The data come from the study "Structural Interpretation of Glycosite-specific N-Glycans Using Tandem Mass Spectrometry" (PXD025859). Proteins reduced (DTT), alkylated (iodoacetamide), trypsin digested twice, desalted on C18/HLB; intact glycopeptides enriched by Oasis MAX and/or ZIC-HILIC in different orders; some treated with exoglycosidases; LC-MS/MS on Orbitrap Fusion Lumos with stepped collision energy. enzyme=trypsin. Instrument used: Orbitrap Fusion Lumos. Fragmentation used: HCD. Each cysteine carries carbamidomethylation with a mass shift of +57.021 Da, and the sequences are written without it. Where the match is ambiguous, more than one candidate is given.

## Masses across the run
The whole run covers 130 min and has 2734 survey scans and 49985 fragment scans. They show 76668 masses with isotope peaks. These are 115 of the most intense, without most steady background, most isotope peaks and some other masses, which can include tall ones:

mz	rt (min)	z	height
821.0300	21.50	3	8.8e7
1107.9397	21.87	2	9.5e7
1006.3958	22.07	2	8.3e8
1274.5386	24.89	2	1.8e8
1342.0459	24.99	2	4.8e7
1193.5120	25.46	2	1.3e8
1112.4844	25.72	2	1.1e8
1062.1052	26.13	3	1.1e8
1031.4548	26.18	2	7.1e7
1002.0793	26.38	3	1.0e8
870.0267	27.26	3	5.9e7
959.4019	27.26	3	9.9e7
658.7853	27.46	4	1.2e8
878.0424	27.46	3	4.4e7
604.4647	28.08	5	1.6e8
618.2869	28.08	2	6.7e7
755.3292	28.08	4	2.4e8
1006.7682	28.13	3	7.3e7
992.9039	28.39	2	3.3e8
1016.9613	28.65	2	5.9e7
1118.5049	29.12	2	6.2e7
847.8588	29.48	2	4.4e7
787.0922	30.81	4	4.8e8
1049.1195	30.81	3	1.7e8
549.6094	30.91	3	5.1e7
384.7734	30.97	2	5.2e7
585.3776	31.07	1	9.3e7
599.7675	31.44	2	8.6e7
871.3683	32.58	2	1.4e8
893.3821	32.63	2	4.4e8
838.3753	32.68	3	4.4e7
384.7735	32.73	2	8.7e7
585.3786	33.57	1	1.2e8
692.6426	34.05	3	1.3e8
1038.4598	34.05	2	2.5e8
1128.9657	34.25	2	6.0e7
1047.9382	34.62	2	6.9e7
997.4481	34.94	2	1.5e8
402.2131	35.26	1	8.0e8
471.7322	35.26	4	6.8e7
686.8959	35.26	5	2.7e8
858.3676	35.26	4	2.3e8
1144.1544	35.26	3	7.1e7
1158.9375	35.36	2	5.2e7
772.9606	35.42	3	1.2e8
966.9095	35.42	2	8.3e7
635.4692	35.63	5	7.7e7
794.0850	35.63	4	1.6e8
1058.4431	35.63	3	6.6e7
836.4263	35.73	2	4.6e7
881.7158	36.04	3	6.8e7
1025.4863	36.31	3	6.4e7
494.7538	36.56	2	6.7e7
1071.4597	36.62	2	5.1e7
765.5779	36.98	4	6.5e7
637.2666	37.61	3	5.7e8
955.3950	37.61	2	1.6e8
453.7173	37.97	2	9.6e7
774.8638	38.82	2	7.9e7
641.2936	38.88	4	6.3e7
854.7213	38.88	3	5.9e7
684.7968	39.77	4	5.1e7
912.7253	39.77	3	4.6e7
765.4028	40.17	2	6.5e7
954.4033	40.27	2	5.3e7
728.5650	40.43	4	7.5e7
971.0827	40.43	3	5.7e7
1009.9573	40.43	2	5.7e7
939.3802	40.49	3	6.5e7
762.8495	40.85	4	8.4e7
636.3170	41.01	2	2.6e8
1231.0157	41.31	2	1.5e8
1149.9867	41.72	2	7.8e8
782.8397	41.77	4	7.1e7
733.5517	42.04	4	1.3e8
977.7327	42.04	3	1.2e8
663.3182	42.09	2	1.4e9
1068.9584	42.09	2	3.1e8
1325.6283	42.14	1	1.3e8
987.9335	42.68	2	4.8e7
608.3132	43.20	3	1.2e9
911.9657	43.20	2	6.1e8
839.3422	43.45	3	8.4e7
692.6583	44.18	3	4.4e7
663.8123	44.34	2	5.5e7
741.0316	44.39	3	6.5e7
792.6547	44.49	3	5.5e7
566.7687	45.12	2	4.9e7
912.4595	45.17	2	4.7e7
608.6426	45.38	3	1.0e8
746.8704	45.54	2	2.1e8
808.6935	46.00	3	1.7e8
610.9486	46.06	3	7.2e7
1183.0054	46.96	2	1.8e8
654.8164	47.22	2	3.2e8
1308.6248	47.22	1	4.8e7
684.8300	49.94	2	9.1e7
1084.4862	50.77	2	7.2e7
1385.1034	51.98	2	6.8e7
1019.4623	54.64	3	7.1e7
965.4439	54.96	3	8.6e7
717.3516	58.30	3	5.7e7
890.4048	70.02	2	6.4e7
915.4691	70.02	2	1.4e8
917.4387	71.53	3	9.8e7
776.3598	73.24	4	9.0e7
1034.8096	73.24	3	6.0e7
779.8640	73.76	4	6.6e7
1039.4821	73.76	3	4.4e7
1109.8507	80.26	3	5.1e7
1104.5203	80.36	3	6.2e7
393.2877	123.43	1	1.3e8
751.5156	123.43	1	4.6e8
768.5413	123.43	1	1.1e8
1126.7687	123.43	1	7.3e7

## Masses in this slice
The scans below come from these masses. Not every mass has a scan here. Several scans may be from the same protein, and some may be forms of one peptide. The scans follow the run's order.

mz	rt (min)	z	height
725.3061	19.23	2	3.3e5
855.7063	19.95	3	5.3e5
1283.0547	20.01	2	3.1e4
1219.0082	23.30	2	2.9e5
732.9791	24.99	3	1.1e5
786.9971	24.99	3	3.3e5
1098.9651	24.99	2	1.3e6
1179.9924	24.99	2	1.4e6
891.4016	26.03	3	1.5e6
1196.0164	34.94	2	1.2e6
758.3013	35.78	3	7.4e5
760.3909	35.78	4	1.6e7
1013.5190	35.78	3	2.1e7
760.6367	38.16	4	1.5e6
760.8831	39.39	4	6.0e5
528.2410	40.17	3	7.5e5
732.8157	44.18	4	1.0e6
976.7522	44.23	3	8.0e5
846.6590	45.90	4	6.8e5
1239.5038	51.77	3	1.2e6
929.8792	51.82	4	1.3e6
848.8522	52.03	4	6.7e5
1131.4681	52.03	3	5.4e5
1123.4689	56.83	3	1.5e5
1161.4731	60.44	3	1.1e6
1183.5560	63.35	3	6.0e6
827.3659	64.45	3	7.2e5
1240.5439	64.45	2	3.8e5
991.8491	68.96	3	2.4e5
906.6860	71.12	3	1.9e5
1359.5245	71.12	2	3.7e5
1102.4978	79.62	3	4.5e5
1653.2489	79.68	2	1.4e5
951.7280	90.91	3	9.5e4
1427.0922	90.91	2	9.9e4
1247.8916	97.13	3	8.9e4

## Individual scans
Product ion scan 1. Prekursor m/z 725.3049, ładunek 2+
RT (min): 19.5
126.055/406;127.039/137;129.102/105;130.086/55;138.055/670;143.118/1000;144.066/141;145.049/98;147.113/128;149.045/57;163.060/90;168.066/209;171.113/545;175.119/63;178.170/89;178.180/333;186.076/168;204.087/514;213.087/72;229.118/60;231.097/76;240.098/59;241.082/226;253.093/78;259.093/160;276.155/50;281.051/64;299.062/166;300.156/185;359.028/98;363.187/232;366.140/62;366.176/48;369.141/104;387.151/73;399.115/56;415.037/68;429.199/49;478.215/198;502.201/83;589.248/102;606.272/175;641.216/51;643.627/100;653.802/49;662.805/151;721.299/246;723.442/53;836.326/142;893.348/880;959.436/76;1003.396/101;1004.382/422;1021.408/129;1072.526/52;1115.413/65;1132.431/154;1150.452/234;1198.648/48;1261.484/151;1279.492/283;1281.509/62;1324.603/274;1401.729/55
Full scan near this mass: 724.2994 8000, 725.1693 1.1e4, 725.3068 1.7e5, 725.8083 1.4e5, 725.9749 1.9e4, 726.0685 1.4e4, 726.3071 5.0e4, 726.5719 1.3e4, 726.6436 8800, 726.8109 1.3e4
Sequences that fit: {"AVEEQGDDQDSEK": "very strong"}
Assigned peaks:
a_2: 143.118
y_8: 893.348
b_2: 171.113
y_9-NH3: 1004.382
y_11: 1279.492
y_6: 721.299
y_10: 1150.452
y_3: 363.187
int(EE-H2O): 241.082
y_4: 478.215
b_3: 300.156
y_5: 606.272
int(EE): 259.093
y_10-H2O: 1132.431
y_11-H2O: 1261.484
y_7: 836.326
y_9: 1021.408
y_1: 147.113
y_1-H2O: 129.102
int(EEQ-H2O): 369.141
y_5-NH3: 589.248
y_9-H2O: 1003.396
y_9-H2O(2+): 502.201
int(EE-CO): 231.097
int(EEQ): 387.151
int(VE): 229.118
y_1-NH3: 130.086
y_2: 276.155
b_4: 429.199

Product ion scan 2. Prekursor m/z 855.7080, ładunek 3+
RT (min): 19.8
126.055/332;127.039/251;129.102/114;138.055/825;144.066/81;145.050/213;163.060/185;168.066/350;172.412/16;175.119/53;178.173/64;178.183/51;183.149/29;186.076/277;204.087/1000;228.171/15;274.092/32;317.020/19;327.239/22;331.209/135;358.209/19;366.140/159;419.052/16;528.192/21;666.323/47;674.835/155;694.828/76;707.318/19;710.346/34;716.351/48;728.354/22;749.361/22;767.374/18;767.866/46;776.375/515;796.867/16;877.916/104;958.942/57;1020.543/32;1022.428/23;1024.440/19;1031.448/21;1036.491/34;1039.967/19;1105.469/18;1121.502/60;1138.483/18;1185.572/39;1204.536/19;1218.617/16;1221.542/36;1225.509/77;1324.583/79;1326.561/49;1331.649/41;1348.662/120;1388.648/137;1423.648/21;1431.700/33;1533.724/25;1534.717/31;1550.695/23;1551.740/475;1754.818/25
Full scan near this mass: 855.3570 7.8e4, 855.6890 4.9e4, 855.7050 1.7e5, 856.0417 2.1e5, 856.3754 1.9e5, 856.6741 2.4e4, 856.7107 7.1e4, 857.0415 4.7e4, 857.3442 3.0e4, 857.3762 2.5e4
Sequences that fit: {"KVVSNNCTDGVR plus an N-glycan near 1216 Da; its composition is open": "strong"}
Assigned peaks:
oxonium HexNAc: 204.087
oxonium HexNAc fragment: 138.055
Y1(2+): 776.375
Y1: 1551.740
oxonium HexNAc-2H2O: 168.066
oxonium HexNAc-H2O: 186.076
oxonium HexHexNAc: 366.140
Y0(2+): 674.835
y_3: 331.209
Y0: 1348.662
Y2(2+): 877.916
oxonium HexNAc fragment: 144.066
y_10: 1121.502
Y3(2+): 958.942
y_1: 175.119
Y2: 1754.818
y_9: 1022.428
b_3: 327.239
oxonium Hex2HexNAc: 528.192
Y4(2+): 1039.967
y_6: 707.318
b_2: 228.171

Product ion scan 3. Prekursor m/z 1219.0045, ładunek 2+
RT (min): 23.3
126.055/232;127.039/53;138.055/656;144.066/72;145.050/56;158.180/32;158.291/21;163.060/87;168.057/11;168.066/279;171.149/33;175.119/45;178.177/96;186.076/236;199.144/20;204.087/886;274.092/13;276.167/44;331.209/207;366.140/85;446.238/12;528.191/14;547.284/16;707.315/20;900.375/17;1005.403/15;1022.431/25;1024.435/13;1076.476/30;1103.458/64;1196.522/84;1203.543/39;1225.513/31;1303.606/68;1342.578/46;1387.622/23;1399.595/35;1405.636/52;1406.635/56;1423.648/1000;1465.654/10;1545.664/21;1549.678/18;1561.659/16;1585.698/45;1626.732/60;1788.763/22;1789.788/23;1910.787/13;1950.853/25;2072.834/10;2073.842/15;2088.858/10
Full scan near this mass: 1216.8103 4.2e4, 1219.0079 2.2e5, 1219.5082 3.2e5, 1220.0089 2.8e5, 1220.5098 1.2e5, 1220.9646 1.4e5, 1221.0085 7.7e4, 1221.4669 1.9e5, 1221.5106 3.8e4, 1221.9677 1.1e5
Sequences that fit: {"VVSNNCTDGVR plus an N-glycan of composition HexNAc2Hex5 (+1216.423 Da), site not determined": "strong"}
Assigned peaks:
Y1: 1423.648
oxonium HexNAc: 204.087
oxonium HexNAc fragment: 138.055
oxonium HexNAc-2H2O: 168.066
oxonium HexNAc-H2O: 186.076
y_3: 331.209
oxonium HexHexNAc: 366.140
oxonium HexNAc fragment: 144.066
Y2: 1626.732
y_1: 175.119
a_2: 171.149
y_9: 1022.431
Y4: 1950.853
y_6: 707.315
b_2: 199.144
y_5: 547.284
y_9-NH3: 1005.403
oxonium Hex2HexNAc: 528.191
y_4: 446.238

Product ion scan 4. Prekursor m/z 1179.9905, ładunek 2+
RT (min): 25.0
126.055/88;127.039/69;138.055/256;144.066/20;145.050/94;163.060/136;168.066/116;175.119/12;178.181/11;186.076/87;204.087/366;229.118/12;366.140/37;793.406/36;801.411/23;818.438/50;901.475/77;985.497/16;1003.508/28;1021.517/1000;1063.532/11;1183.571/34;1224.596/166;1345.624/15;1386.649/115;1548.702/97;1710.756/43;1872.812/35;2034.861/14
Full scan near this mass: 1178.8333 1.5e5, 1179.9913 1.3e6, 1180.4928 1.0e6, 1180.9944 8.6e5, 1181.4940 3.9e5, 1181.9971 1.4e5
Sequences that fit: {"VELN(+1540.53)TSR": "strong"}
Assigned peaks:
Y1: 1021.517
oxonium HexNAc: 204.087
oxonium HexNAc fragment: 138.055
Y2: 1224.596
oxonium HexNAc-2H2O: 168.066
Y3: 1386.649
Y4: 1548.702
oxonium HexNAc-H2O: 186.076
Y0: 818.438
Y5: 1710.756
oxonium HexHexNAc: 366.140
oxonium HexNAc fragment: 144.066
b_2: 229.118
y_1: 175.119

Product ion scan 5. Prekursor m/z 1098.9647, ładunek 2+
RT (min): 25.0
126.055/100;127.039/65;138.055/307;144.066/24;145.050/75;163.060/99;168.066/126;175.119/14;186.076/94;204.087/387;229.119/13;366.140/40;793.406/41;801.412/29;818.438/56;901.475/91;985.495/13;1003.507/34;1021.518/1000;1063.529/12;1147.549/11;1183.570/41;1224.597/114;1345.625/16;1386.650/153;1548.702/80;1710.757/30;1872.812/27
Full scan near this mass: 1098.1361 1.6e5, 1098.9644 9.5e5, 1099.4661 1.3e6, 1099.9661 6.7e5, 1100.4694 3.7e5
Sequences that fit: {"VELN(+1378.48)TSR": "strong"}
Assigned peaks:
Y1: 1021.518
oxonium HexNAc: 204.087
oxonium HexNAc fragment: 138.055
Y3: 1386.650
oxonium HexNAc-2H2O: 168.066
Y2: 1224.597
oxonium HexNAc-H2O: 186.076
Y4: 1548.702
Y0: 818.438
oxonium HexHexNAc: 366.140
Y5: 1710.757
oxonium HexNAc fragment: 144.066
y_1: 175.119
b_2: 229.119

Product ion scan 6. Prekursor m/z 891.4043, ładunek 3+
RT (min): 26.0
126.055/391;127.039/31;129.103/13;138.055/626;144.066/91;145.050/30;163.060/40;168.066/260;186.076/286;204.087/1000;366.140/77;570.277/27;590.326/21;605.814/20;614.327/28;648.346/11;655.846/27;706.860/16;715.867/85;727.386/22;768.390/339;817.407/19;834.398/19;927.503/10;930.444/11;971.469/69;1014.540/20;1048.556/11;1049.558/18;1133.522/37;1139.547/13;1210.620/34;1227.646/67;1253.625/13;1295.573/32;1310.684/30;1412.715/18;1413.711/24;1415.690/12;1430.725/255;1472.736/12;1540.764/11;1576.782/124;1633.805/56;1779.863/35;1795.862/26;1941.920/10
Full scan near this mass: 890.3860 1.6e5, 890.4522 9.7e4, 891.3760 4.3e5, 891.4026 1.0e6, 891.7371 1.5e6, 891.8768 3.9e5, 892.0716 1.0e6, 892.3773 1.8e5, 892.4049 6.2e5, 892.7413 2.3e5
Sequences that fit: {"VNSSLHSQISR with an N-glycan of about 1445 Da, composition not settled": "strong"}
Assigned peaks:
oxonium HexNAc: 204.087
oxonium HexNAc fragment: 138.055
oxonium HexNAc-H2O: 186.076
oxonium HexNAc-2H2O: 168.066
Y1: 1430.725
Y1+Fuc: 1576.782
oxonium HexNAc fragment: 144.066
Y1(2+): 715.867
oxonium HexHexNAc: 366.140
Y0: 1227.646
Y2: 1633.805
Y2+Fuc: 1779.863
Y0(2+): 614.327
Y3: 1795.862
y_6: 727.386
y_5: 590.326
y_9: 1014.540
Y2(2+): 817.407
y_8: 927.503

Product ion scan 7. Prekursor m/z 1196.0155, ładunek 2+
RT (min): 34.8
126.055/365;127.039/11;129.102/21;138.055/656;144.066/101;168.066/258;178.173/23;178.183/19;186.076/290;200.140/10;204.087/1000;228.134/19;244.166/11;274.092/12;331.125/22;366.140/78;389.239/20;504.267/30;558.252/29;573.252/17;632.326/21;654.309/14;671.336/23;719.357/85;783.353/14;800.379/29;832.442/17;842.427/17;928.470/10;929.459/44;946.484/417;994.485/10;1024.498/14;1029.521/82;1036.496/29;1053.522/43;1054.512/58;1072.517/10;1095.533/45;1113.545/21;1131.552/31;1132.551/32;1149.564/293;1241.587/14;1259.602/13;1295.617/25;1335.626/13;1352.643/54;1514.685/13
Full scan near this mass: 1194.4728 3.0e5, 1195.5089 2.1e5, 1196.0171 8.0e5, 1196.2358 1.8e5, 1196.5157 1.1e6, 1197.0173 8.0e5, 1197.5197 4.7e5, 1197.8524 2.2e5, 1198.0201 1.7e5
Sequences that fit: {"N(+1444.53)ISQDLEK": "strong"}
Assigned peaks:
oxonium HexNAc: 204.087
oxonium HexNAc fragment: 138.055
Y0: 946.484
Y1: 1149.564
oxonium HexNAc-H2O: 186.076
oxonium HexNAc-2H2O: 168.066
oxonium HexNAc fragment: 144.066
y_6: 719.357
oxonium HexHexNAc: 366.140
Y2: 1352.643
y_4: 504.267
b_7: 800.379
b_5: 558.252
Y1+Fuc: 1295.617
b_6: 671.336
int(SQD): 331.125
y_5: 632.326
y_1-H2O: 129.102
y_3: 389.239
b_2: 228.134
y_7: 832.442
b_6-NH3: 654.309
b_7-NH3: 783.353
Y3: 1514.685
a_2: 200.140

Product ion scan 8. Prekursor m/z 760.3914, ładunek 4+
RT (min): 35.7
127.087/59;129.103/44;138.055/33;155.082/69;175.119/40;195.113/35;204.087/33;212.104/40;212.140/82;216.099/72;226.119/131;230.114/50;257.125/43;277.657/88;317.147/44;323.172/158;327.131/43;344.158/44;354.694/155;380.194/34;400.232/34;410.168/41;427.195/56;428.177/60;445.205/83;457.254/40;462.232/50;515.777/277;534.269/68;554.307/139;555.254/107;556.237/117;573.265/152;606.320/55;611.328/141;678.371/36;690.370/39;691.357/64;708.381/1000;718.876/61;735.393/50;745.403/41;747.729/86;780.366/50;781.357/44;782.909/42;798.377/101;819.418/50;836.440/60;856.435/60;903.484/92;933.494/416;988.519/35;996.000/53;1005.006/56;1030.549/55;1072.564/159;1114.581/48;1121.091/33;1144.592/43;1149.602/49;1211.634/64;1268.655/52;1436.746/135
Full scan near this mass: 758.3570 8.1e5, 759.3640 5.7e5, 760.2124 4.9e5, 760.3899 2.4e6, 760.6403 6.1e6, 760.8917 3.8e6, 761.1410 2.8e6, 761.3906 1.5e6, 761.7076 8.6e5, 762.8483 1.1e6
Sequences that fit: {"QTSQQPAGPPAQQRPPPQGGPPQPGPGPQR": "very strong"}
Assigned peaks:
y_7: 708.381
y_9: 933.494
y_10(2+): 515.777
y_21(2+): 1072.564
int(PPQ): 323.172
y_7(2+): 354.694
b_5: 573.265
y_6: 611.328
y_5: 554.307
int(QP): 226.119
b_5-NH3: 556.237
b_5-H2O: 555.254
b_8: 798.377
y_5(2+): 277.657
y_22(3+): 747.729
b_4: 445.205
int(SQ): 216.099
int(GP): 155.082
int(PPPQGG): 534.269
y_7-NH3: 691.357
y_8: 836.440
b_4-NH3: 428.177
int(GP-CO): 127.087
b_4-H2O: 427.195
b_20(2+): 1005.006
y_10: 1030.549
b_20-H2O(2+): 996.000
y_8-NH3: 819.418
b_8-H2O: 780.366
b_2: 230.114
y_23(2+): 1149.602
b_3: 317.147
int(SQQ): 344.158
b_8-NH3: 781.357
int(QQ): 257.125
y_12: 1144.592
y_4: 457.254
b_2-H2O: 212.104
y_1: 175.119
int(PPAQQR): 678.371
int(PP): 195.113
y_19(2+): 988.519
int(PPQG): 380.194
y_3: 400.232
y_22(2+): 1121.091

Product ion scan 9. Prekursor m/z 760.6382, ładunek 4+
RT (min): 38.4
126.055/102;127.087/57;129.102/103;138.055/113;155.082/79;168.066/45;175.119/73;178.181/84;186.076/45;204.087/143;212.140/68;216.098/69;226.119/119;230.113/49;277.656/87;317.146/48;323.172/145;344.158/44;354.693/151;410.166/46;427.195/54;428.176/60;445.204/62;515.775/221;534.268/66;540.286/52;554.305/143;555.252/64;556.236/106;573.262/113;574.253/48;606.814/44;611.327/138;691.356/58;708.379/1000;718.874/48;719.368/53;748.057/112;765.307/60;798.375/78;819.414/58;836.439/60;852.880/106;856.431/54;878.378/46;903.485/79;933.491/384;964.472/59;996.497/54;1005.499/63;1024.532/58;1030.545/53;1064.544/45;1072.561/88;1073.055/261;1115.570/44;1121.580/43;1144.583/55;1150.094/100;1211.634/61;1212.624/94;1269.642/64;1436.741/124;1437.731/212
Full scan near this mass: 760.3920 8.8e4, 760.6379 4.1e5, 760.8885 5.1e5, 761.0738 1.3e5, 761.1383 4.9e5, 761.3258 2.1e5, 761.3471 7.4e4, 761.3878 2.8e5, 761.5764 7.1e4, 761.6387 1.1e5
Sequences that fit: {"QTSQQPAGPPAQQRPPPQ(+0.98)GGPPQPGPGPQR": "very weak", "QTSQQPAGPPAQ(+0.98)QRPPPQGGPPQPGPGPQR": "very weak", "QTSQQPAGPPAQQ(+0.98)RPPPQGGPPQPGPGPQR": "very weak"}
Assigned peaks, assuming the first:
y_7: 708.379
y_9: 933.491
y_21(2+): 1073.055
y_10(2+): 515.775
y_7(2+): 354.693
int(PPQ): 323.172
y_5: 554.305
y_6: 611.327
int(QP): 226.119
b_5: 573.262
y_22(3+): 748.057
b_5-NH3: 556.236
y_23(2+): 1150.094
y_5(2+): 277.656
int(GP): 155.082
b_8: 798.375
y_1: 175.119
int(SQ): 216.098
int(PQPGPG): 534.268
b_5-H2O: 555.252
b_20(2+): 1005.499
b_4: 445.204
y_8: 836.439
b_4-NH3: 428.176
y_7-NH3: 691.356
y_20(2+): 1024.532
y_8-NH3: 819.414
int(GP-CO): 127.087
y_12: 1144.583
b_4-H2O: 427.195
b_20-H2O(2+): 996.497
y_10: 1030.545
b_2: 230.113
b_3: 317.146
y_21-NH3(2+): 1064.544
int(SQQ): 344.158
y_22(2+): 1121.580

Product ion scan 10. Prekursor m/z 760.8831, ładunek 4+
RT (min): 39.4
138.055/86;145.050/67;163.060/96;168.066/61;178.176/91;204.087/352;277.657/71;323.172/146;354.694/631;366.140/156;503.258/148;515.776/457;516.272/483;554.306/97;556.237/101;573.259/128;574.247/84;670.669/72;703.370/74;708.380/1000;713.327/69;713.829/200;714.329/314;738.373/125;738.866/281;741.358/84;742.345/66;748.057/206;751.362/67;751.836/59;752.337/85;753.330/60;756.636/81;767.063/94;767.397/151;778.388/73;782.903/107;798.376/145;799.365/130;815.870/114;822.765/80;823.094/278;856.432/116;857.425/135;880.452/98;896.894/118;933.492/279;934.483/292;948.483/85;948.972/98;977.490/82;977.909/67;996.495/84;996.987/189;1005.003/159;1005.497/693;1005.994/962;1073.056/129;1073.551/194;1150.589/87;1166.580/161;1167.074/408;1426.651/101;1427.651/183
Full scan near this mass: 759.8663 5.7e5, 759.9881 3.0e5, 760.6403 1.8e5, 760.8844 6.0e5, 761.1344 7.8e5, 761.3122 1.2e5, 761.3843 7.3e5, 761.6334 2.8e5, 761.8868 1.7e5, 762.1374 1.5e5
Sequences that fit: {"QTSQQPAGPPAQ(+0.98)QRPPPQ(+0.98)GGPPQPGPGPQR": "very weak", "QTSQQPAGPPAQQ(+0.98)RPPPQ(+0.98)GGPPQPGPGPQR": "very weak", "QTSQQPAGPPAQ(+0.98)QRPPPQGGPPQ(+0.98)PGPGPQR": "very weak", "QTSQQPAGPPAQQ(+0.98)RPPPQGGPPQ(+0.98)PGPGPQR": "very weak"}
Assigned peaks, assuming the first:
y_7: 708.380
b_20(2+): 1005.994
y_7(2+): 354.694
y_10(2+): 515.776
b_23(2+): 1167.074
b_14(2+): 738.866
y_9: 933.492
y_21(2+): 1073.551
b_20-H2O(2+): 996.987
y_23(3+): 767.397
int(PPQ): 323.172
b_8: 798.376
b_5: 573.259
y_16(2+): 782.903
b_5-NH3: 556.237
b_18(2+): 948.972
y_5: 554.306
y_23(2+): 1150.589
b_7: 741.358
b_19(2+): 977.490
precursor-NH3(4+): 756.636
b_15-H2O(2+): 778.388
y_5(2+): 277.657

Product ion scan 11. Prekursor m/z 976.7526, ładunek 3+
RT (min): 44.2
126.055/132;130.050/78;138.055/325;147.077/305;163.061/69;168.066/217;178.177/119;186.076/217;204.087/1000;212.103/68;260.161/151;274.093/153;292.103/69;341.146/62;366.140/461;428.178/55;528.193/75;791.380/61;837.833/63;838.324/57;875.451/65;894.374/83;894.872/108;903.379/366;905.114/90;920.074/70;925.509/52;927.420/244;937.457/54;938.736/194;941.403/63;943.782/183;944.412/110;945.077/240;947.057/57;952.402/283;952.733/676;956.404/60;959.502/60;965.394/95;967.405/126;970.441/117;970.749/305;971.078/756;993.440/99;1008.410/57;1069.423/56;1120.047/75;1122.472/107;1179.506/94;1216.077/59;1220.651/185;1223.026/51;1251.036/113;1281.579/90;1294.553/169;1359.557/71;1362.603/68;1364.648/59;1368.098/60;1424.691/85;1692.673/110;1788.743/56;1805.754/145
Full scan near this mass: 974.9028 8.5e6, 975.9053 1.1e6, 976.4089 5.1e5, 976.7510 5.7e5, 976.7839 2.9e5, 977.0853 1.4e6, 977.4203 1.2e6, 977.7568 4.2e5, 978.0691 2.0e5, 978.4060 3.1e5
Sequences that fit: {"NPESGSIEVEHCHGECISDTQVCGAR": "strong"}
Assigned peaks:
precursor-NH3(3+): 971.078
precursor-H2O(3+): 970.749
y_25(3+): 938.736
y_23(2+): 1294.553
y_22(2+): 1251.036
y_19(2+): 1122.472
y_9: 993.440
b_2: 212.103
b_3: 341.146
y_7: 791.380
y_17(2+): 1008.410
b_19(2+): 1069.423
b_4: 428.178

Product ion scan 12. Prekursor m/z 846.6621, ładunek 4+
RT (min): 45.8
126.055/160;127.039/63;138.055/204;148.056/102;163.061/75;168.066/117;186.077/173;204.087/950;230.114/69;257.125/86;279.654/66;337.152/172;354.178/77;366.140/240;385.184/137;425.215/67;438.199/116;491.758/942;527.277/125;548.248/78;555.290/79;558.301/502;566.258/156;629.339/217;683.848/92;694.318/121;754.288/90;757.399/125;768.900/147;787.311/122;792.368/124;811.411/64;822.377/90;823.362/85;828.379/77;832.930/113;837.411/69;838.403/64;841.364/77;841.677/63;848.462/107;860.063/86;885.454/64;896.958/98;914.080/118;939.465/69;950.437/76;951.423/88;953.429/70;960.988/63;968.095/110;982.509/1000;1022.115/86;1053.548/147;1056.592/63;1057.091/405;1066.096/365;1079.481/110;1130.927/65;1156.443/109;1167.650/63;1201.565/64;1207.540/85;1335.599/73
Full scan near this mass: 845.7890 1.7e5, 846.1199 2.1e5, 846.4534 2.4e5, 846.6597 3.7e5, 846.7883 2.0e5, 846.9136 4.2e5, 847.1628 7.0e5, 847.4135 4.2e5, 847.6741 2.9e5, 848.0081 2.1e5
Sequences that fit: unidentified

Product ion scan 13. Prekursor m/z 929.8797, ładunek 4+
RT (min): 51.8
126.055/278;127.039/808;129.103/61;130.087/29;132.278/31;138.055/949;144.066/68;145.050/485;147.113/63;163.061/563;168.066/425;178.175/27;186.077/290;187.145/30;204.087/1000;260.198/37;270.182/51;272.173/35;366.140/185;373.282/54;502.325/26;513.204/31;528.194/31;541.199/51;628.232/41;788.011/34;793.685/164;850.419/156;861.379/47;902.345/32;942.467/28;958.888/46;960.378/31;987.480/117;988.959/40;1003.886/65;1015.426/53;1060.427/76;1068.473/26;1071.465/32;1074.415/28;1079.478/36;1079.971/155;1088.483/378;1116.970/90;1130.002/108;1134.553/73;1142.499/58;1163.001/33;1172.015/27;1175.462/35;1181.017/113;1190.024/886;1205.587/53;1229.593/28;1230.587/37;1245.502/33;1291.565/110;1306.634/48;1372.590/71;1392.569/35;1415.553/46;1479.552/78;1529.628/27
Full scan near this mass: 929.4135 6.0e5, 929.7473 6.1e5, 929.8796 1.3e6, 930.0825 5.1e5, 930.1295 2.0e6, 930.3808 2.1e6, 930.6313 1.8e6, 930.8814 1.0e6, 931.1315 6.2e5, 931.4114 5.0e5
Sequences that fit: {"WGCHSN(+1540.53)QTAFHGCMELLK": "strong"}
Assigned peaks:
oxonium HexNAc: 204.087
oxonium HexNAc fragment: 138.055
Y1(2+): 1190.024
oxonium HexNAc-2H2O: 168.066
Y0(2+): 1088.483
oxonium HexNAc-H2O: 186.077
oxonium HexHexNAc: 366.140
Y1(3+): 793.685
y_7: 850.419
y_8: 987.480
Y2(2+): 1291.565
y_9: 1134.553
Y3(2+): 1372.590
oxonium HexNAc fragment: 144.066
y_1: 147.113
y_1-H2O: 129.103
y_3: 373.282
b_17(2+): 1015.426
y_10: 1205.587
b_4: 541.199
y_11: 1306.634
Y2(3+): 861.379
b_16(2+): 958.888
b_5: 628.232
y_2: 260.198
b_15(2+): 902.345
b_9-NH3(2+): 513.204
oxonium Hex2HexNAc: 528.194
y_3(2+): 187.145
y_1-NH3: 130.087
y_4: 502.325

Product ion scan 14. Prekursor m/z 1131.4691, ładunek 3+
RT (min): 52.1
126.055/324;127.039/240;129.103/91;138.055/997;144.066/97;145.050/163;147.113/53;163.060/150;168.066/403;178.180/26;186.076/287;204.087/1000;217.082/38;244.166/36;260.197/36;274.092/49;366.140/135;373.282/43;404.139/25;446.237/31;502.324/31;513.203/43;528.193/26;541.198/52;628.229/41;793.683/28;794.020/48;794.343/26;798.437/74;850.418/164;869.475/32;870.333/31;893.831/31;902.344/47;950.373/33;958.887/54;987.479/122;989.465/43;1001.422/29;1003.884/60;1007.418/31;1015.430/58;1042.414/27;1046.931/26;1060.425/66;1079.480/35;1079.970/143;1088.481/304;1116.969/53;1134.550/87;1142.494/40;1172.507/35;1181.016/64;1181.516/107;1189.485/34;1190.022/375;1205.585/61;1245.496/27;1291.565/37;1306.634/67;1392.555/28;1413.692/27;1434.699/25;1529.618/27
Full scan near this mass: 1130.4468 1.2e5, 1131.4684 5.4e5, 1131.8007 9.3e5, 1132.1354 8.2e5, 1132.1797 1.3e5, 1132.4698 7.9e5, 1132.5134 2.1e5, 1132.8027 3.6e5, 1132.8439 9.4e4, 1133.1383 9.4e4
Sequences that fit: {"WGCHSNQTAFHGCMELLK, glycosylated (about 1216 Da of glycan, composition uncertain)": "strong"}
Assigned peaks:
oxonium HexNAc: 204.087
oxonium HexNAc fragment: 138.055
oxonium HexNAc-2H2O: 168.066
Y1(2+): 1190.022
Y0(2+): 1088.481
oxonium HexNAc-H2O: 186.076
y_7: 850.418
oxonium HexHexNAc: 366.140
y_8: 987.479
oxonium HexNAc fragment: 144.066
y_1-H2O: 129.103
y_9: 1134.550
y_11: 1306.634
y_10: 1205.585
b_17(2+): 1015.430
b_16(2+): 958.887
y_1: 147.113
b_4: 541.198
Y1(3+) 13C: 794.020
b_15(2+): 902.344
y_3: 373.282
b_9-NH3(2+): 513.203
b_5: 628.229
Y2(2+): 1291.565
y_2: 260.197
b_10: 1189.485
b_16-NH3(2+): 950.373
b_7: 870.333
b_15-NH3(2+): 893.831
y_4: 502.324
Y1(3+): 793.683
b_9: 1042.414
oxonium Hex2HexNAc: 528.193
y_12: 1434.699
b_3: 404.139

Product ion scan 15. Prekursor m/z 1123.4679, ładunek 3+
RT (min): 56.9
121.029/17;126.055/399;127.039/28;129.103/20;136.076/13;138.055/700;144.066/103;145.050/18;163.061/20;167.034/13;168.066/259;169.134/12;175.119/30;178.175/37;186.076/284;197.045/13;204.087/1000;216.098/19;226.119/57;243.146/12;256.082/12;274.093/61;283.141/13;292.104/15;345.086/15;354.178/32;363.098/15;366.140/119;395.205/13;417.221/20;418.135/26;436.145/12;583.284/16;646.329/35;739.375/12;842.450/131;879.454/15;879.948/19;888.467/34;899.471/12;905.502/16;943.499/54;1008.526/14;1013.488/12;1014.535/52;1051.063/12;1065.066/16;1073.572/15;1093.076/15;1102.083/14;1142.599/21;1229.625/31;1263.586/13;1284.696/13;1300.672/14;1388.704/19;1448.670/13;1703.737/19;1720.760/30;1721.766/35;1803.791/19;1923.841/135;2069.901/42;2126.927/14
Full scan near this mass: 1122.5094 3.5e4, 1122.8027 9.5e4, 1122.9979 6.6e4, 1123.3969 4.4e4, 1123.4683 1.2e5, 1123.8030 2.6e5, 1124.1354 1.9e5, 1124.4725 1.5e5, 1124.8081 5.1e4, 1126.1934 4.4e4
Sequences that fit: {"DCSLGQSYLNSTGYR plus an N-glycan near 1648 Da; its composition is open": "strong"}
Assigned peaks:
oxonium HexNAc: 204.087
oxonium HexNAc fragment: 138.055
oxonium HexNAc-H2O: 186.076
oxonium HexNAc-2H2O: 168.066
Y1: 1923.841
oxonium HexHexNAc: 366.140
oxonium HexNAc fragment: 144.066
Y1+Fuc: 2069.901
Y0 13C: 1721.766
Y0: 1720.760
y_1: 175.119
int(QS): 216.098
y_5: 583.284
b_3: 363.098
b_3-H2O: 345.086
Y2: 2126.927
y_5-H2O(2+): 283.141
y_3: 395.205
immonium Y: 136.076

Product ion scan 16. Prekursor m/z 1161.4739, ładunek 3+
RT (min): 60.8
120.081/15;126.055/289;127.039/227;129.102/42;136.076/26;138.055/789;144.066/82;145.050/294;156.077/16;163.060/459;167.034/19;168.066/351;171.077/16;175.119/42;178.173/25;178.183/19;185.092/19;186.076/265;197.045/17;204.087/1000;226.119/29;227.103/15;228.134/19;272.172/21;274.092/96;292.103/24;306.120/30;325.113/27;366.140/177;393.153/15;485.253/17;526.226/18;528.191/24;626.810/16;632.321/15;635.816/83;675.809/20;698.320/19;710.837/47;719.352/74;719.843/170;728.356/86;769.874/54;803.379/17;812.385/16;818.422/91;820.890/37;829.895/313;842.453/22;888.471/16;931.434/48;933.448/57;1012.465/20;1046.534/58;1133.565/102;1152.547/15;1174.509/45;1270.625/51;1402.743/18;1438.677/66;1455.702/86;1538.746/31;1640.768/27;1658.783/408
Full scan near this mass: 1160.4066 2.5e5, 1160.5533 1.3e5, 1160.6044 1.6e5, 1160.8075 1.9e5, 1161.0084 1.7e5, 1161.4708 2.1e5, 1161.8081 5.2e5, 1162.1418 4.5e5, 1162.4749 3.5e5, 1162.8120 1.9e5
Sequences that fit: {"ANHSLDVSFYFR carrying about 2027 Da of N-glycan of unsettled composition": "strong"}
Assigned peaks:
oxonium HexNAc: 204.087
oxonium HexNAc fragment: 138.055
Y1: 1658.783
oxonium HexNAc-2H2O: 168.066
Y1(2+): 829.895
oxonium HexNAc-H2O: 186.076
oxonium HexHexNAc: 366.140
y_9: 1133.565
y_6: 818.422
Y0(2+): 728.356
Y0: 1455.702
y_10(2+): 635.816
oxonium HexNAc fragment: 144.066
y_5: 719.352
y_8: 1046.534
y_7: 933.448
y_10: 1270.625
Y2(2+): 931.434
Y5(2+): 1174.509
y_1: 175.119
b_3-NH3: 306.120
immonium Y: 136.076
oxonium Hex2HexNAc: 528.191
Y3(2+): 1012.465
y_3: 485.253
y_10-H2O(2+): 626.810
b_4-NH3: 393.153
immonium F: 120.081
y_4: 632.321

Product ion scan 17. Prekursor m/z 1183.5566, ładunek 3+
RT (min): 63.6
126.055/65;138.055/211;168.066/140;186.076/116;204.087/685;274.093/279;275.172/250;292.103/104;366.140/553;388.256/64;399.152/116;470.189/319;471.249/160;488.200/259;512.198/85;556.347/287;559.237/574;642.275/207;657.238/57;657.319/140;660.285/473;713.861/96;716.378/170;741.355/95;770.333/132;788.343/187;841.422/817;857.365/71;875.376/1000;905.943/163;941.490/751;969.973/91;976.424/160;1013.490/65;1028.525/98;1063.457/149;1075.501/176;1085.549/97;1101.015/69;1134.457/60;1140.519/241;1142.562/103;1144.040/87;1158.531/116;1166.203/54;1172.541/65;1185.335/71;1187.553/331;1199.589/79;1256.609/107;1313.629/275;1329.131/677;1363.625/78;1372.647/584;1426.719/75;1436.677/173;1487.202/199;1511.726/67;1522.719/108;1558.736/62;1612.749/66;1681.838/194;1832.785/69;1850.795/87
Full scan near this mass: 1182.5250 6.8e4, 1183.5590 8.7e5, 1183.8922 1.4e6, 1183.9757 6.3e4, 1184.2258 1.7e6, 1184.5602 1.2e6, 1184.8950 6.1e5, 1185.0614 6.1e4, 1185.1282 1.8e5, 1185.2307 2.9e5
Sequences that fit: {"MSRSSGRVYYFN(+0.98)HITNASQWERPSGNSSSGGK": "very weak", "MSRSSGRVYYFNHITNASQ(+0.98)WERPSGNSSSGGK": "very weak", "MSRSSGRVYYFNHITN(+0.98)ASQWERPSGNSSSGGK": "very weak"}
Assigned peaks, assuming the first:
b_10: 1187.553
b_19(2+): 1101.015
y_18-NH3: 1832.785
y_22-H2O(2+): 1172.541

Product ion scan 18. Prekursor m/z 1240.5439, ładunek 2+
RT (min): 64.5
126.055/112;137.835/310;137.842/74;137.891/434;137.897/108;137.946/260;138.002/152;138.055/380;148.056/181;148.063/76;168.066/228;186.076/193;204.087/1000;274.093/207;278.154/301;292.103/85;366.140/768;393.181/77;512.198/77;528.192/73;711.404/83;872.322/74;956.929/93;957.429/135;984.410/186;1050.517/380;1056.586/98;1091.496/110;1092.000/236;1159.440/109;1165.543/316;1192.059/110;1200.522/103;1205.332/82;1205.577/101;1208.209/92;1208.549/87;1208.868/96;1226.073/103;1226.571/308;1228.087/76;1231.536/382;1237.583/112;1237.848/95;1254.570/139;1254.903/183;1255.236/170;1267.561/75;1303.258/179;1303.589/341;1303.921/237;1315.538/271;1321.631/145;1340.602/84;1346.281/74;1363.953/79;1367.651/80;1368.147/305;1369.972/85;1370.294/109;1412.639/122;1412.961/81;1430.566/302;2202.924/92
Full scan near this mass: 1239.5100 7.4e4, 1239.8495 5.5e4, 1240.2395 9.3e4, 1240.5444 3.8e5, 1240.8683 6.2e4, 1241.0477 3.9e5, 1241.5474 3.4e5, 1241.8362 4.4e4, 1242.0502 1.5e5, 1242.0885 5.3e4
Sequences that fit: {"HTQESCETWGVN(+0.98)GETGTLVDMK": "strong"}
Assigned peaks:
precursor-H2O(2+): 1231.536
y_10: 1050.517
y_11: 1165.543
b_12: 1430.566
y_2: 278.154
b_11: 1315.538
y_13: 1321.631
b_9: 1159.440
b_20: 2202.924
y_3: 393.181
b_7: 872.322

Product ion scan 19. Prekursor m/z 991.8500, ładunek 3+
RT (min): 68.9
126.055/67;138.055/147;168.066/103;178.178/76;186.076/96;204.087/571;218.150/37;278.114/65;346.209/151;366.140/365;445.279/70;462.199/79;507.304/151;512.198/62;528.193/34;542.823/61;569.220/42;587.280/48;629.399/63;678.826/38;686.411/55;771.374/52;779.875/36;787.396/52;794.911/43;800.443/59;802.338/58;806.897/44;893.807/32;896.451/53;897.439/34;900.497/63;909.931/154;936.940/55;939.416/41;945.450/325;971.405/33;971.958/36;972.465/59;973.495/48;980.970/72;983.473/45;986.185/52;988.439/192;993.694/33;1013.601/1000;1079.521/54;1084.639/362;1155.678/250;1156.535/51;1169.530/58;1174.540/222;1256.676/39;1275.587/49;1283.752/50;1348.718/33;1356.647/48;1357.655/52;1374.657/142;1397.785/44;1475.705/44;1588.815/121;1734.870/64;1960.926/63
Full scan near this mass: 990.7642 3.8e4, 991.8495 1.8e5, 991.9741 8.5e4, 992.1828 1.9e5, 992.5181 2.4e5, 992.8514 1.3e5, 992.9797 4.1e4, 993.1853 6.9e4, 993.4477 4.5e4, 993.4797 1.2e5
Sequences that fit: {"YNPSPDQSVSVTVTTNQAAPSSIALVQAK": "very strong"}
Assigned peaks:
y_10: 1013.601
y_11: 1084.639
y_12: 1155.678
b_11: 1174.540
b_9: 988.439
y_3: 346.209
y_10(2+): 507.304
b_13: 1374.657
b_4: 462.199
y_4: 445.279
b_2: 278.114
y_6: 629.399
b_19: 1960.926
y_18(2+): 900.497
y_11(2+): 542.823
y_16(2+): 800.443
b_7: 802.338
b_13-H2O 13C: 1357.655
b_11-H2O: 1156.535
b_12: 1275.587
b_13-H2O: 1356.647
y_14: 1397.785
b_14: 1475.705
y_25(2+): 1256.676
y_2: 218.150
b_9-NH3: 971.405
y_27(2+): 1348.718

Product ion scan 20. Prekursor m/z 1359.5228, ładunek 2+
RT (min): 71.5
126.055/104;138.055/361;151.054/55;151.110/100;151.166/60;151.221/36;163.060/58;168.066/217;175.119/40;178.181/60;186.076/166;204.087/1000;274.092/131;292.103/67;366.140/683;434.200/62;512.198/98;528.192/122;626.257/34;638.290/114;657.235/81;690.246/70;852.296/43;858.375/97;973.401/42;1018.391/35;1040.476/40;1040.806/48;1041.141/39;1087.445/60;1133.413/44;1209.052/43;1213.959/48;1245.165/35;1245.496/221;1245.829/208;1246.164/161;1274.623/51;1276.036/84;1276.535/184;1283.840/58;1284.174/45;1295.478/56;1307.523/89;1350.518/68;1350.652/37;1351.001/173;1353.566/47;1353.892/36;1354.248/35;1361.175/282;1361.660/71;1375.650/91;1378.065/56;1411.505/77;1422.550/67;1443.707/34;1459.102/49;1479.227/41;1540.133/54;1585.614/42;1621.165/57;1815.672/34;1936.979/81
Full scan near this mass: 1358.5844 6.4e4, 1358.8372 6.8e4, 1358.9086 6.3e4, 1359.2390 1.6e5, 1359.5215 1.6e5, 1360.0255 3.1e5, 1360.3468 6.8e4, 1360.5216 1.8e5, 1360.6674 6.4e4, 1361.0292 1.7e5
Sequences that fit: {"GAYGGGYGGYDDYN(+0.98)GYNDGYGFGSDR": "very strong"}
Assigned peaks:
precursor-NH3(2+): 1351.001
y_6: 638.290
y_8: 858.375
y_12: 1307.523
b_14: 1411.505
precursor-H2O(2+): 1350.518
y_13: 1422.550
y_4: 434.200
y_10: 1087.445
y_24(2+): 1295.478
y_23(2+): 1213.959
b_12: 1133.413
y_14: 1585.614
y_9: 973.401
y_1: 175.119
b_11: 1018.391
y_16: 1815.672
b_7: 626.257

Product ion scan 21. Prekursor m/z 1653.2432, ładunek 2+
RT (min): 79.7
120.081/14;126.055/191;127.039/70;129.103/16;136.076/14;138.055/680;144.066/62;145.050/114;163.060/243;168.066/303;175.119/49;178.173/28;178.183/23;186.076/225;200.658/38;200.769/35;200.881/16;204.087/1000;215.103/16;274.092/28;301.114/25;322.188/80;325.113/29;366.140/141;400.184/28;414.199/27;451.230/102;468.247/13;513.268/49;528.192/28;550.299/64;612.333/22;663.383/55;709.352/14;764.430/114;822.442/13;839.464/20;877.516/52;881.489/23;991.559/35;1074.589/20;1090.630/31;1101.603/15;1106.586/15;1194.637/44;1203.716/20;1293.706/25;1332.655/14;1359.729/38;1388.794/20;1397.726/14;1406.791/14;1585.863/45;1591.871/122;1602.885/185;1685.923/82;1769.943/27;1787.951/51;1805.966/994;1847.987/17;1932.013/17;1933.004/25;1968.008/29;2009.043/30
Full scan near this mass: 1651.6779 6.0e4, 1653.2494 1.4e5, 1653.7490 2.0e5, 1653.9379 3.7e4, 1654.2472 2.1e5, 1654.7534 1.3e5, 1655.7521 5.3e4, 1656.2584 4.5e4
Sequences that fit: {"VDGQLVN(+1702.58)LTLVEFR": "strong"}
Assigned peaks:
oxonium HexNAc: 204.087
Y1: 1805.966
oxonium HexNAc fragment: 138.055
oxonium HexNAc-2H2O: 168.066
oxonium HexNAc-H2O: 186.076
Y0: 1602.885
oxonium HexHexNAc: 366.140
y_6: 764.430
y_3: 451.230
y_2: 322.188
y_4: 550.299
oxonium HexNAc fragment: 144.066
y_5: 663.383
y_7: 877.516
y_1: 175.119
b_5: 513.268
y_8: 991.559
y_9: 1090.630
Y2: 2009.043
b_4: 400.184
oxonium Hex2HexNAc: 528.192
int(DGQL): 414.199
int(DGQ): 301.114
b_6: 612.333
y_10: 1203.716
y_12: 1388.794
b_8: 839.464
b_2: 215.103
b_7-NH3: 709.352
immonium F: 120.081
b_8-NH3: 822.442

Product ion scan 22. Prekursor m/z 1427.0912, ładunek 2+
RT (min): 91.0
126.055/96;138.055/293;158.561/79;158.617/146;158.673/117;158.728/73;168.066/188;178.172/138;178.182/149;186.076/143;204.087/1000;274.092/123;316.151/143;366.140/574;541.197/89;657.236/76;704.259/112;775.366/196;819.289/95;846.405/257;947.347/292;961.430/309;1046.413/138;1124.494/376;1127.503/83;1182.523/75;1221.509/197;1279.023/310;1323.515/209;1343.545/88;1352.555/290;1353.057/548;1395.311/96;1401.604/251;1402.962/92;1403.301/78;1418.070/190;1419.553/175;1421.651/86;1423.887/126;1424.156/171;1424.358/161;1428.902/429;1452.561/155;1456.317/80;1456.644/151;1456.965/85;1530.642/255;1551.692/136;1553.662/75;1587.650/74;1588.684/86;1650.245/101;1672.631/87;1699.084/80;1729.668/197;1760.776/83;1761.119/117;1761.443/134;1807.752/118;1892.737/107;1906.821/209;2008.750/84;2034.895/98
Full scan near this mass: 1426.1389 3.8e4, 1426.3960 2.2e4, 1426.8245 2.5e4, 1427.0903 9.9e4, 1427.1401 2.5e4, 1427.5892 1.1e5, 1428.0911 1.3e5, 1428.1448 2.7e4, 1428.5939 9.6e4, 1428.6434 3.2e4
Sequences that fit: {"ATMKDDLADYGGYEGGYVQDYEDFM": "very strong"}
Assigned peaks:
b_24(2+) 13C: 1353.057
b_10: 1124.494
b_23(2+): 1279.023
b_9: 961.430
y_7: 947.347
b_24(2+): 1352.555
b_8: 846.405
b_14: 1530.642
b_13: 1401.604
y_11: 1323.515
b_18: 1906.821
b_22(2+): 1221.509
y_15: 1729.668
b_7: 775.366
precursor-H2O(2+): 1418.070
y_12: 1452.561
y_8: 1046.413
b_17: 1807.752
y_5: 704.259
y_16: 1892.737
b_19: 2034.895
y_6: 819.289
y_4: 541.197
b_24-H2O(2+): 1343.545

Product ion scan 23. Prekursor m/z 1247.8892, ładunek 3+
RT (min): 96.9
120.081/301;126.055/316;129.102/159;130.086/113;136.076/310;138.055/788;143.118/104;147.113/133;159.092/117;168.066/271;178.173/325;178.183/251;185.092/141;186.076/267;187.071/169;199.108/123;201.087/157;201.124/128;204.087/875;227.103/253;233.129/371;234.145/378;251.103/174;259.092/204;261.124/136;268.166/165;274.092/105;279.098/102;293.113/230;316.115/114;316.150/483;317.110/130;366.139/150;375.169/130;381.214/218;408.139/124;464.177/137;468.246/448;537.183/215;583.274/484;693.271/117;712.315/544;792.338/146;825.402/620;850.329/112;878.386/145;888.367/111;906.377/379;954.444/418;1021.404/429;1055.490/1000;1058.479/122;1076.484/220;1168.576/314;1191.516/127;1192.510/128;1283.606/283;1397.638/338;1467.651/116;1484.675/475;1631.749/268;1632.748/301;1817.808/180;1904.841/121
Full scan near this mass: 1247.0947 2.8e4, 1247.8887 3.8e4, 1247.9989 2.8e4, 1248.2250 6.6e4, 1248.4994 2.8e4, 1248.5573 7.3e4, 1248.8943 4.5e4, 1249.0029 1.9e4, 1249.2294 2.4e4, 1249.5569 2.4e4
Sequences that fit: {"GLPYGGSCGGGIDGGGSSVTTSGEFSNDITELEDSFSK": "very strong"}
Assigned peaks:
y_9: 1055.490
y_7: 825.402
y_6: 712.315
y_5: 583.274
y_13: 1484.675
y_4: 468.246
y_8: 954.444
b_10: 906.377
y_2: 234.145
int(PY-CO): 233.129
y_12: 1397.638
y_10: 1168.576
immonium Y: 136.076
y_14 13C: 1632.748
immonium F: 120.081
y_11: 1283.606
y_14: 1631.749
b_12: 1076.484
y_3: 381.214
y_16: 1817.808
int(GE): 187.071
b_3: 268.166
y_1-H2O: 129.102
b_8: 792.338
a_10: 878.386
int(FSND): 464.177
int(PY): 261.124
y_1: 147.113
int(SND): 317.110
int(PYGG): 375.169
b_13 13C: 1192.510
int(VT): 201.124
b_13: 1191.516
b_12-H2O: 1058.479
y_17: 1904.841
y_13-NH3: 1467.651
y_1-NH3: 130.086
b_10-H2O: 888.367
a_2: 143.118

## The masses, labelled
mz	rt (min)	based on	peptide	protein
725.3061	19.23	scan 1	AVEEQGDDQDSEK	Hnrnpul2
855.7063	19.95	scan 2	KVVSNNCTDGVR carrying about 1216 Da of N-glycan of unsettled composition	SORCS1
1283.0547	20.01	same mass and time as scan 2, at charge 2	KVVSNNCTDGVR with an N-glycan of about 1216 Da, composition not settled	SORCS1
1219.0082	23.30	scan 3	VVSNNCTDGVR plus an N-glycan of composition HexNAc2Hex5 (+1216.423 Da), site not determined	SORCS1
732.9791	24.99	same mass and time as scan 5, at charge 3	VELN(+1378.48)TSR	Cntnap1
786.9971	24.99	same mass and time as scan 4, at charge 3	VELN(+1540.53)TSR	Cntnap1
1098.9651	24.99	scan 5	VELN(+1378.48)TSR	Cntnap1
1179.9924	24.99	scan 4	VELN(+1540.53)TSR	Cntnap1
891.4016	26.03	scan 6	VNSSLHSQISR plus an N-glycan near 1445 Da; its composition is open	Lamc1
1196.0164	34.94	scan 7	N(+1444.53)ISQDLEK	Lamc1
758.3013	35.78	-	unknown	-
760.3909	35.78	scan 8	QTSQQPAGPPAQQRPPPQGGPPQPGPGPQR	Syn1
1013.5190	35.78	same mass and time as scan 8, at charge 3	QTSQQPAGPPAQQRPPPQGGPPQPGPGPQR	Syn1
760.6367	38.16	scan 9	QTSQQPAGPPAQQRPPPQ(+0.98)GGPPQPGPGPQR (site uncertain)	Syn1
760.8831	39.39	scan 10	QTSQQPAGPPAQ(+0.98)QRPPPQ(+0.98)GGPPQPGPGPQR (only a guess)	Syn1, if the peptide is right
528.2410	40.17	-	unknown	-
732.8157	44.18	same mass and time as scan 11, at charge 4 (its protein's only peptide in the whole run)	NPESGSIEVEHCHGECISDTQVCGAR	Wdr54 (rests on one peptide)
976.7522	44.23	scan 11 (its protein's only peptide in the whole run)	NPESGSIEVEHCHGECISDTQVCGAR	Wdr54 (rests on one peptide)
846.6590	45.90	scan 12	unknown	-
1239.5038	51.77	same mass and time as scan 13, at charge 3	WGCHSN(+1540.53)QTAFHGCMELLK	Cntnap1
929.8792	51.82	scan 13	WGCHSN(+1540.53)QTAFHGCMELLK	Cntnap1
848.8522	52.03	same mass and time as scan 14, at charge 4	WGCHSNQTAFHGCMELLK, glycosylated (about 1216 Da of glycan, composition uncertain)	Cntnap1
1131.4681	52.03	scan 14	WGCHSNQTAFHGCMELLK with an N-glycan of about 1216 Da, composition not settled	Cntnap1
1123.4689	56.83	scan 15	DCSLGQSYLNSTGYR plus an N-glycan near 1648 Da; its composition is open	SORCS1 (or a close relative)
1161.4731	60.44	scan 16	ANHSLDVSFYFR, glycosylated (about 2027 Da of glycan, composition uncertain)	Cntnap1
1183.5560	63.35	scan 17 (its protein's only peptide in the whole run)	MSRSSGRVYYFN(+0.98)HITNASQWERPSGNSSSGGK (only a guess)	PIN1, if the peptide is right (rests on one peptide)
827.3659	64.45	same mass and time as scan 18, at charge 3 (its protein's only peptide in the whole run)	HTQESCETWGVN(+0.98)GETGTLVDMK	Cct3 (rests on one peptide)
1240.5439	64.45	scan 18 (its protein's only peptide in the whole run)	HTQESCETWGVN(+0.98)GETGTLVDMK	Cct3 (rests on one peptide)
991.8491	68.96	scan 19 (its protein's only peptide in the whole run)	YNPSPDQSVSVTVTTNQAAPSSIALVQAK	Epha4 (rests on one peptide)
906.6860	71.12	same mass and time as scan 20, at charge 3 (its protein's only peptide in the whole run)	GAYGGGYGGYDDYN(+0.98)GYNDGYGFGSDR	Hnrnph1 (rests on one peptide)
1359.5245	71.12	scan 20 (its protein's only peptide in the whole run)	GAYGGGYGGYDDYN(+0.98)GYNDGYGFGSDR	Hnrnph1 (rests on one peptide)
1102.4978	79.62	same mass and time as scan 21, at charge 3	VDGQLVN(+1702.58)LTLVEFR	Cntnap1
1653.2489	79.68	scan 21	VDGQLVN(+1702.58)LTLVEFR	Cntnap1
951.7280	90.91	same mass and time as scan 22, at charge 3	ATMKDDLADYGGYEGGYVQDYEDFM	Eif3j1 (or a close relative)
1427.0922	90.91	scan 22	ATMKDDLADYGGYEGGYVQDYEDFM	Eif3j1 (or a close relative)
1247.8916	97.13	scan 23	GLPYGGSCGGGIDGGGSSVTTSGEFSNDITELEDSFSK	Iqsec2

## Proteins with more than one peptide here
- Scans 2, 3 and 15: 3 peptides of VPS10 domain-containing receptor SorCS1 (SORCS1, Q8WY21, Homo sapiens). These scans cover residues 756-782 of its 1168 residues. 1 of the peptides could also come from a close relative.
- Scans 4, 5, 13, 14, 16 and 21: 4 peptides of Contactin-associated protein 1 (Cntnap1, O54991). These scans cover residues 495-526, 804-815 and 841-847 of its 1385 residues.
- Scans 6 and 7: 2 peptides of Laminin subunit gamma-1 (Lamc1, P02468). These scans cover residues 1104-1114 and 1239-1246 of its 1607 residues.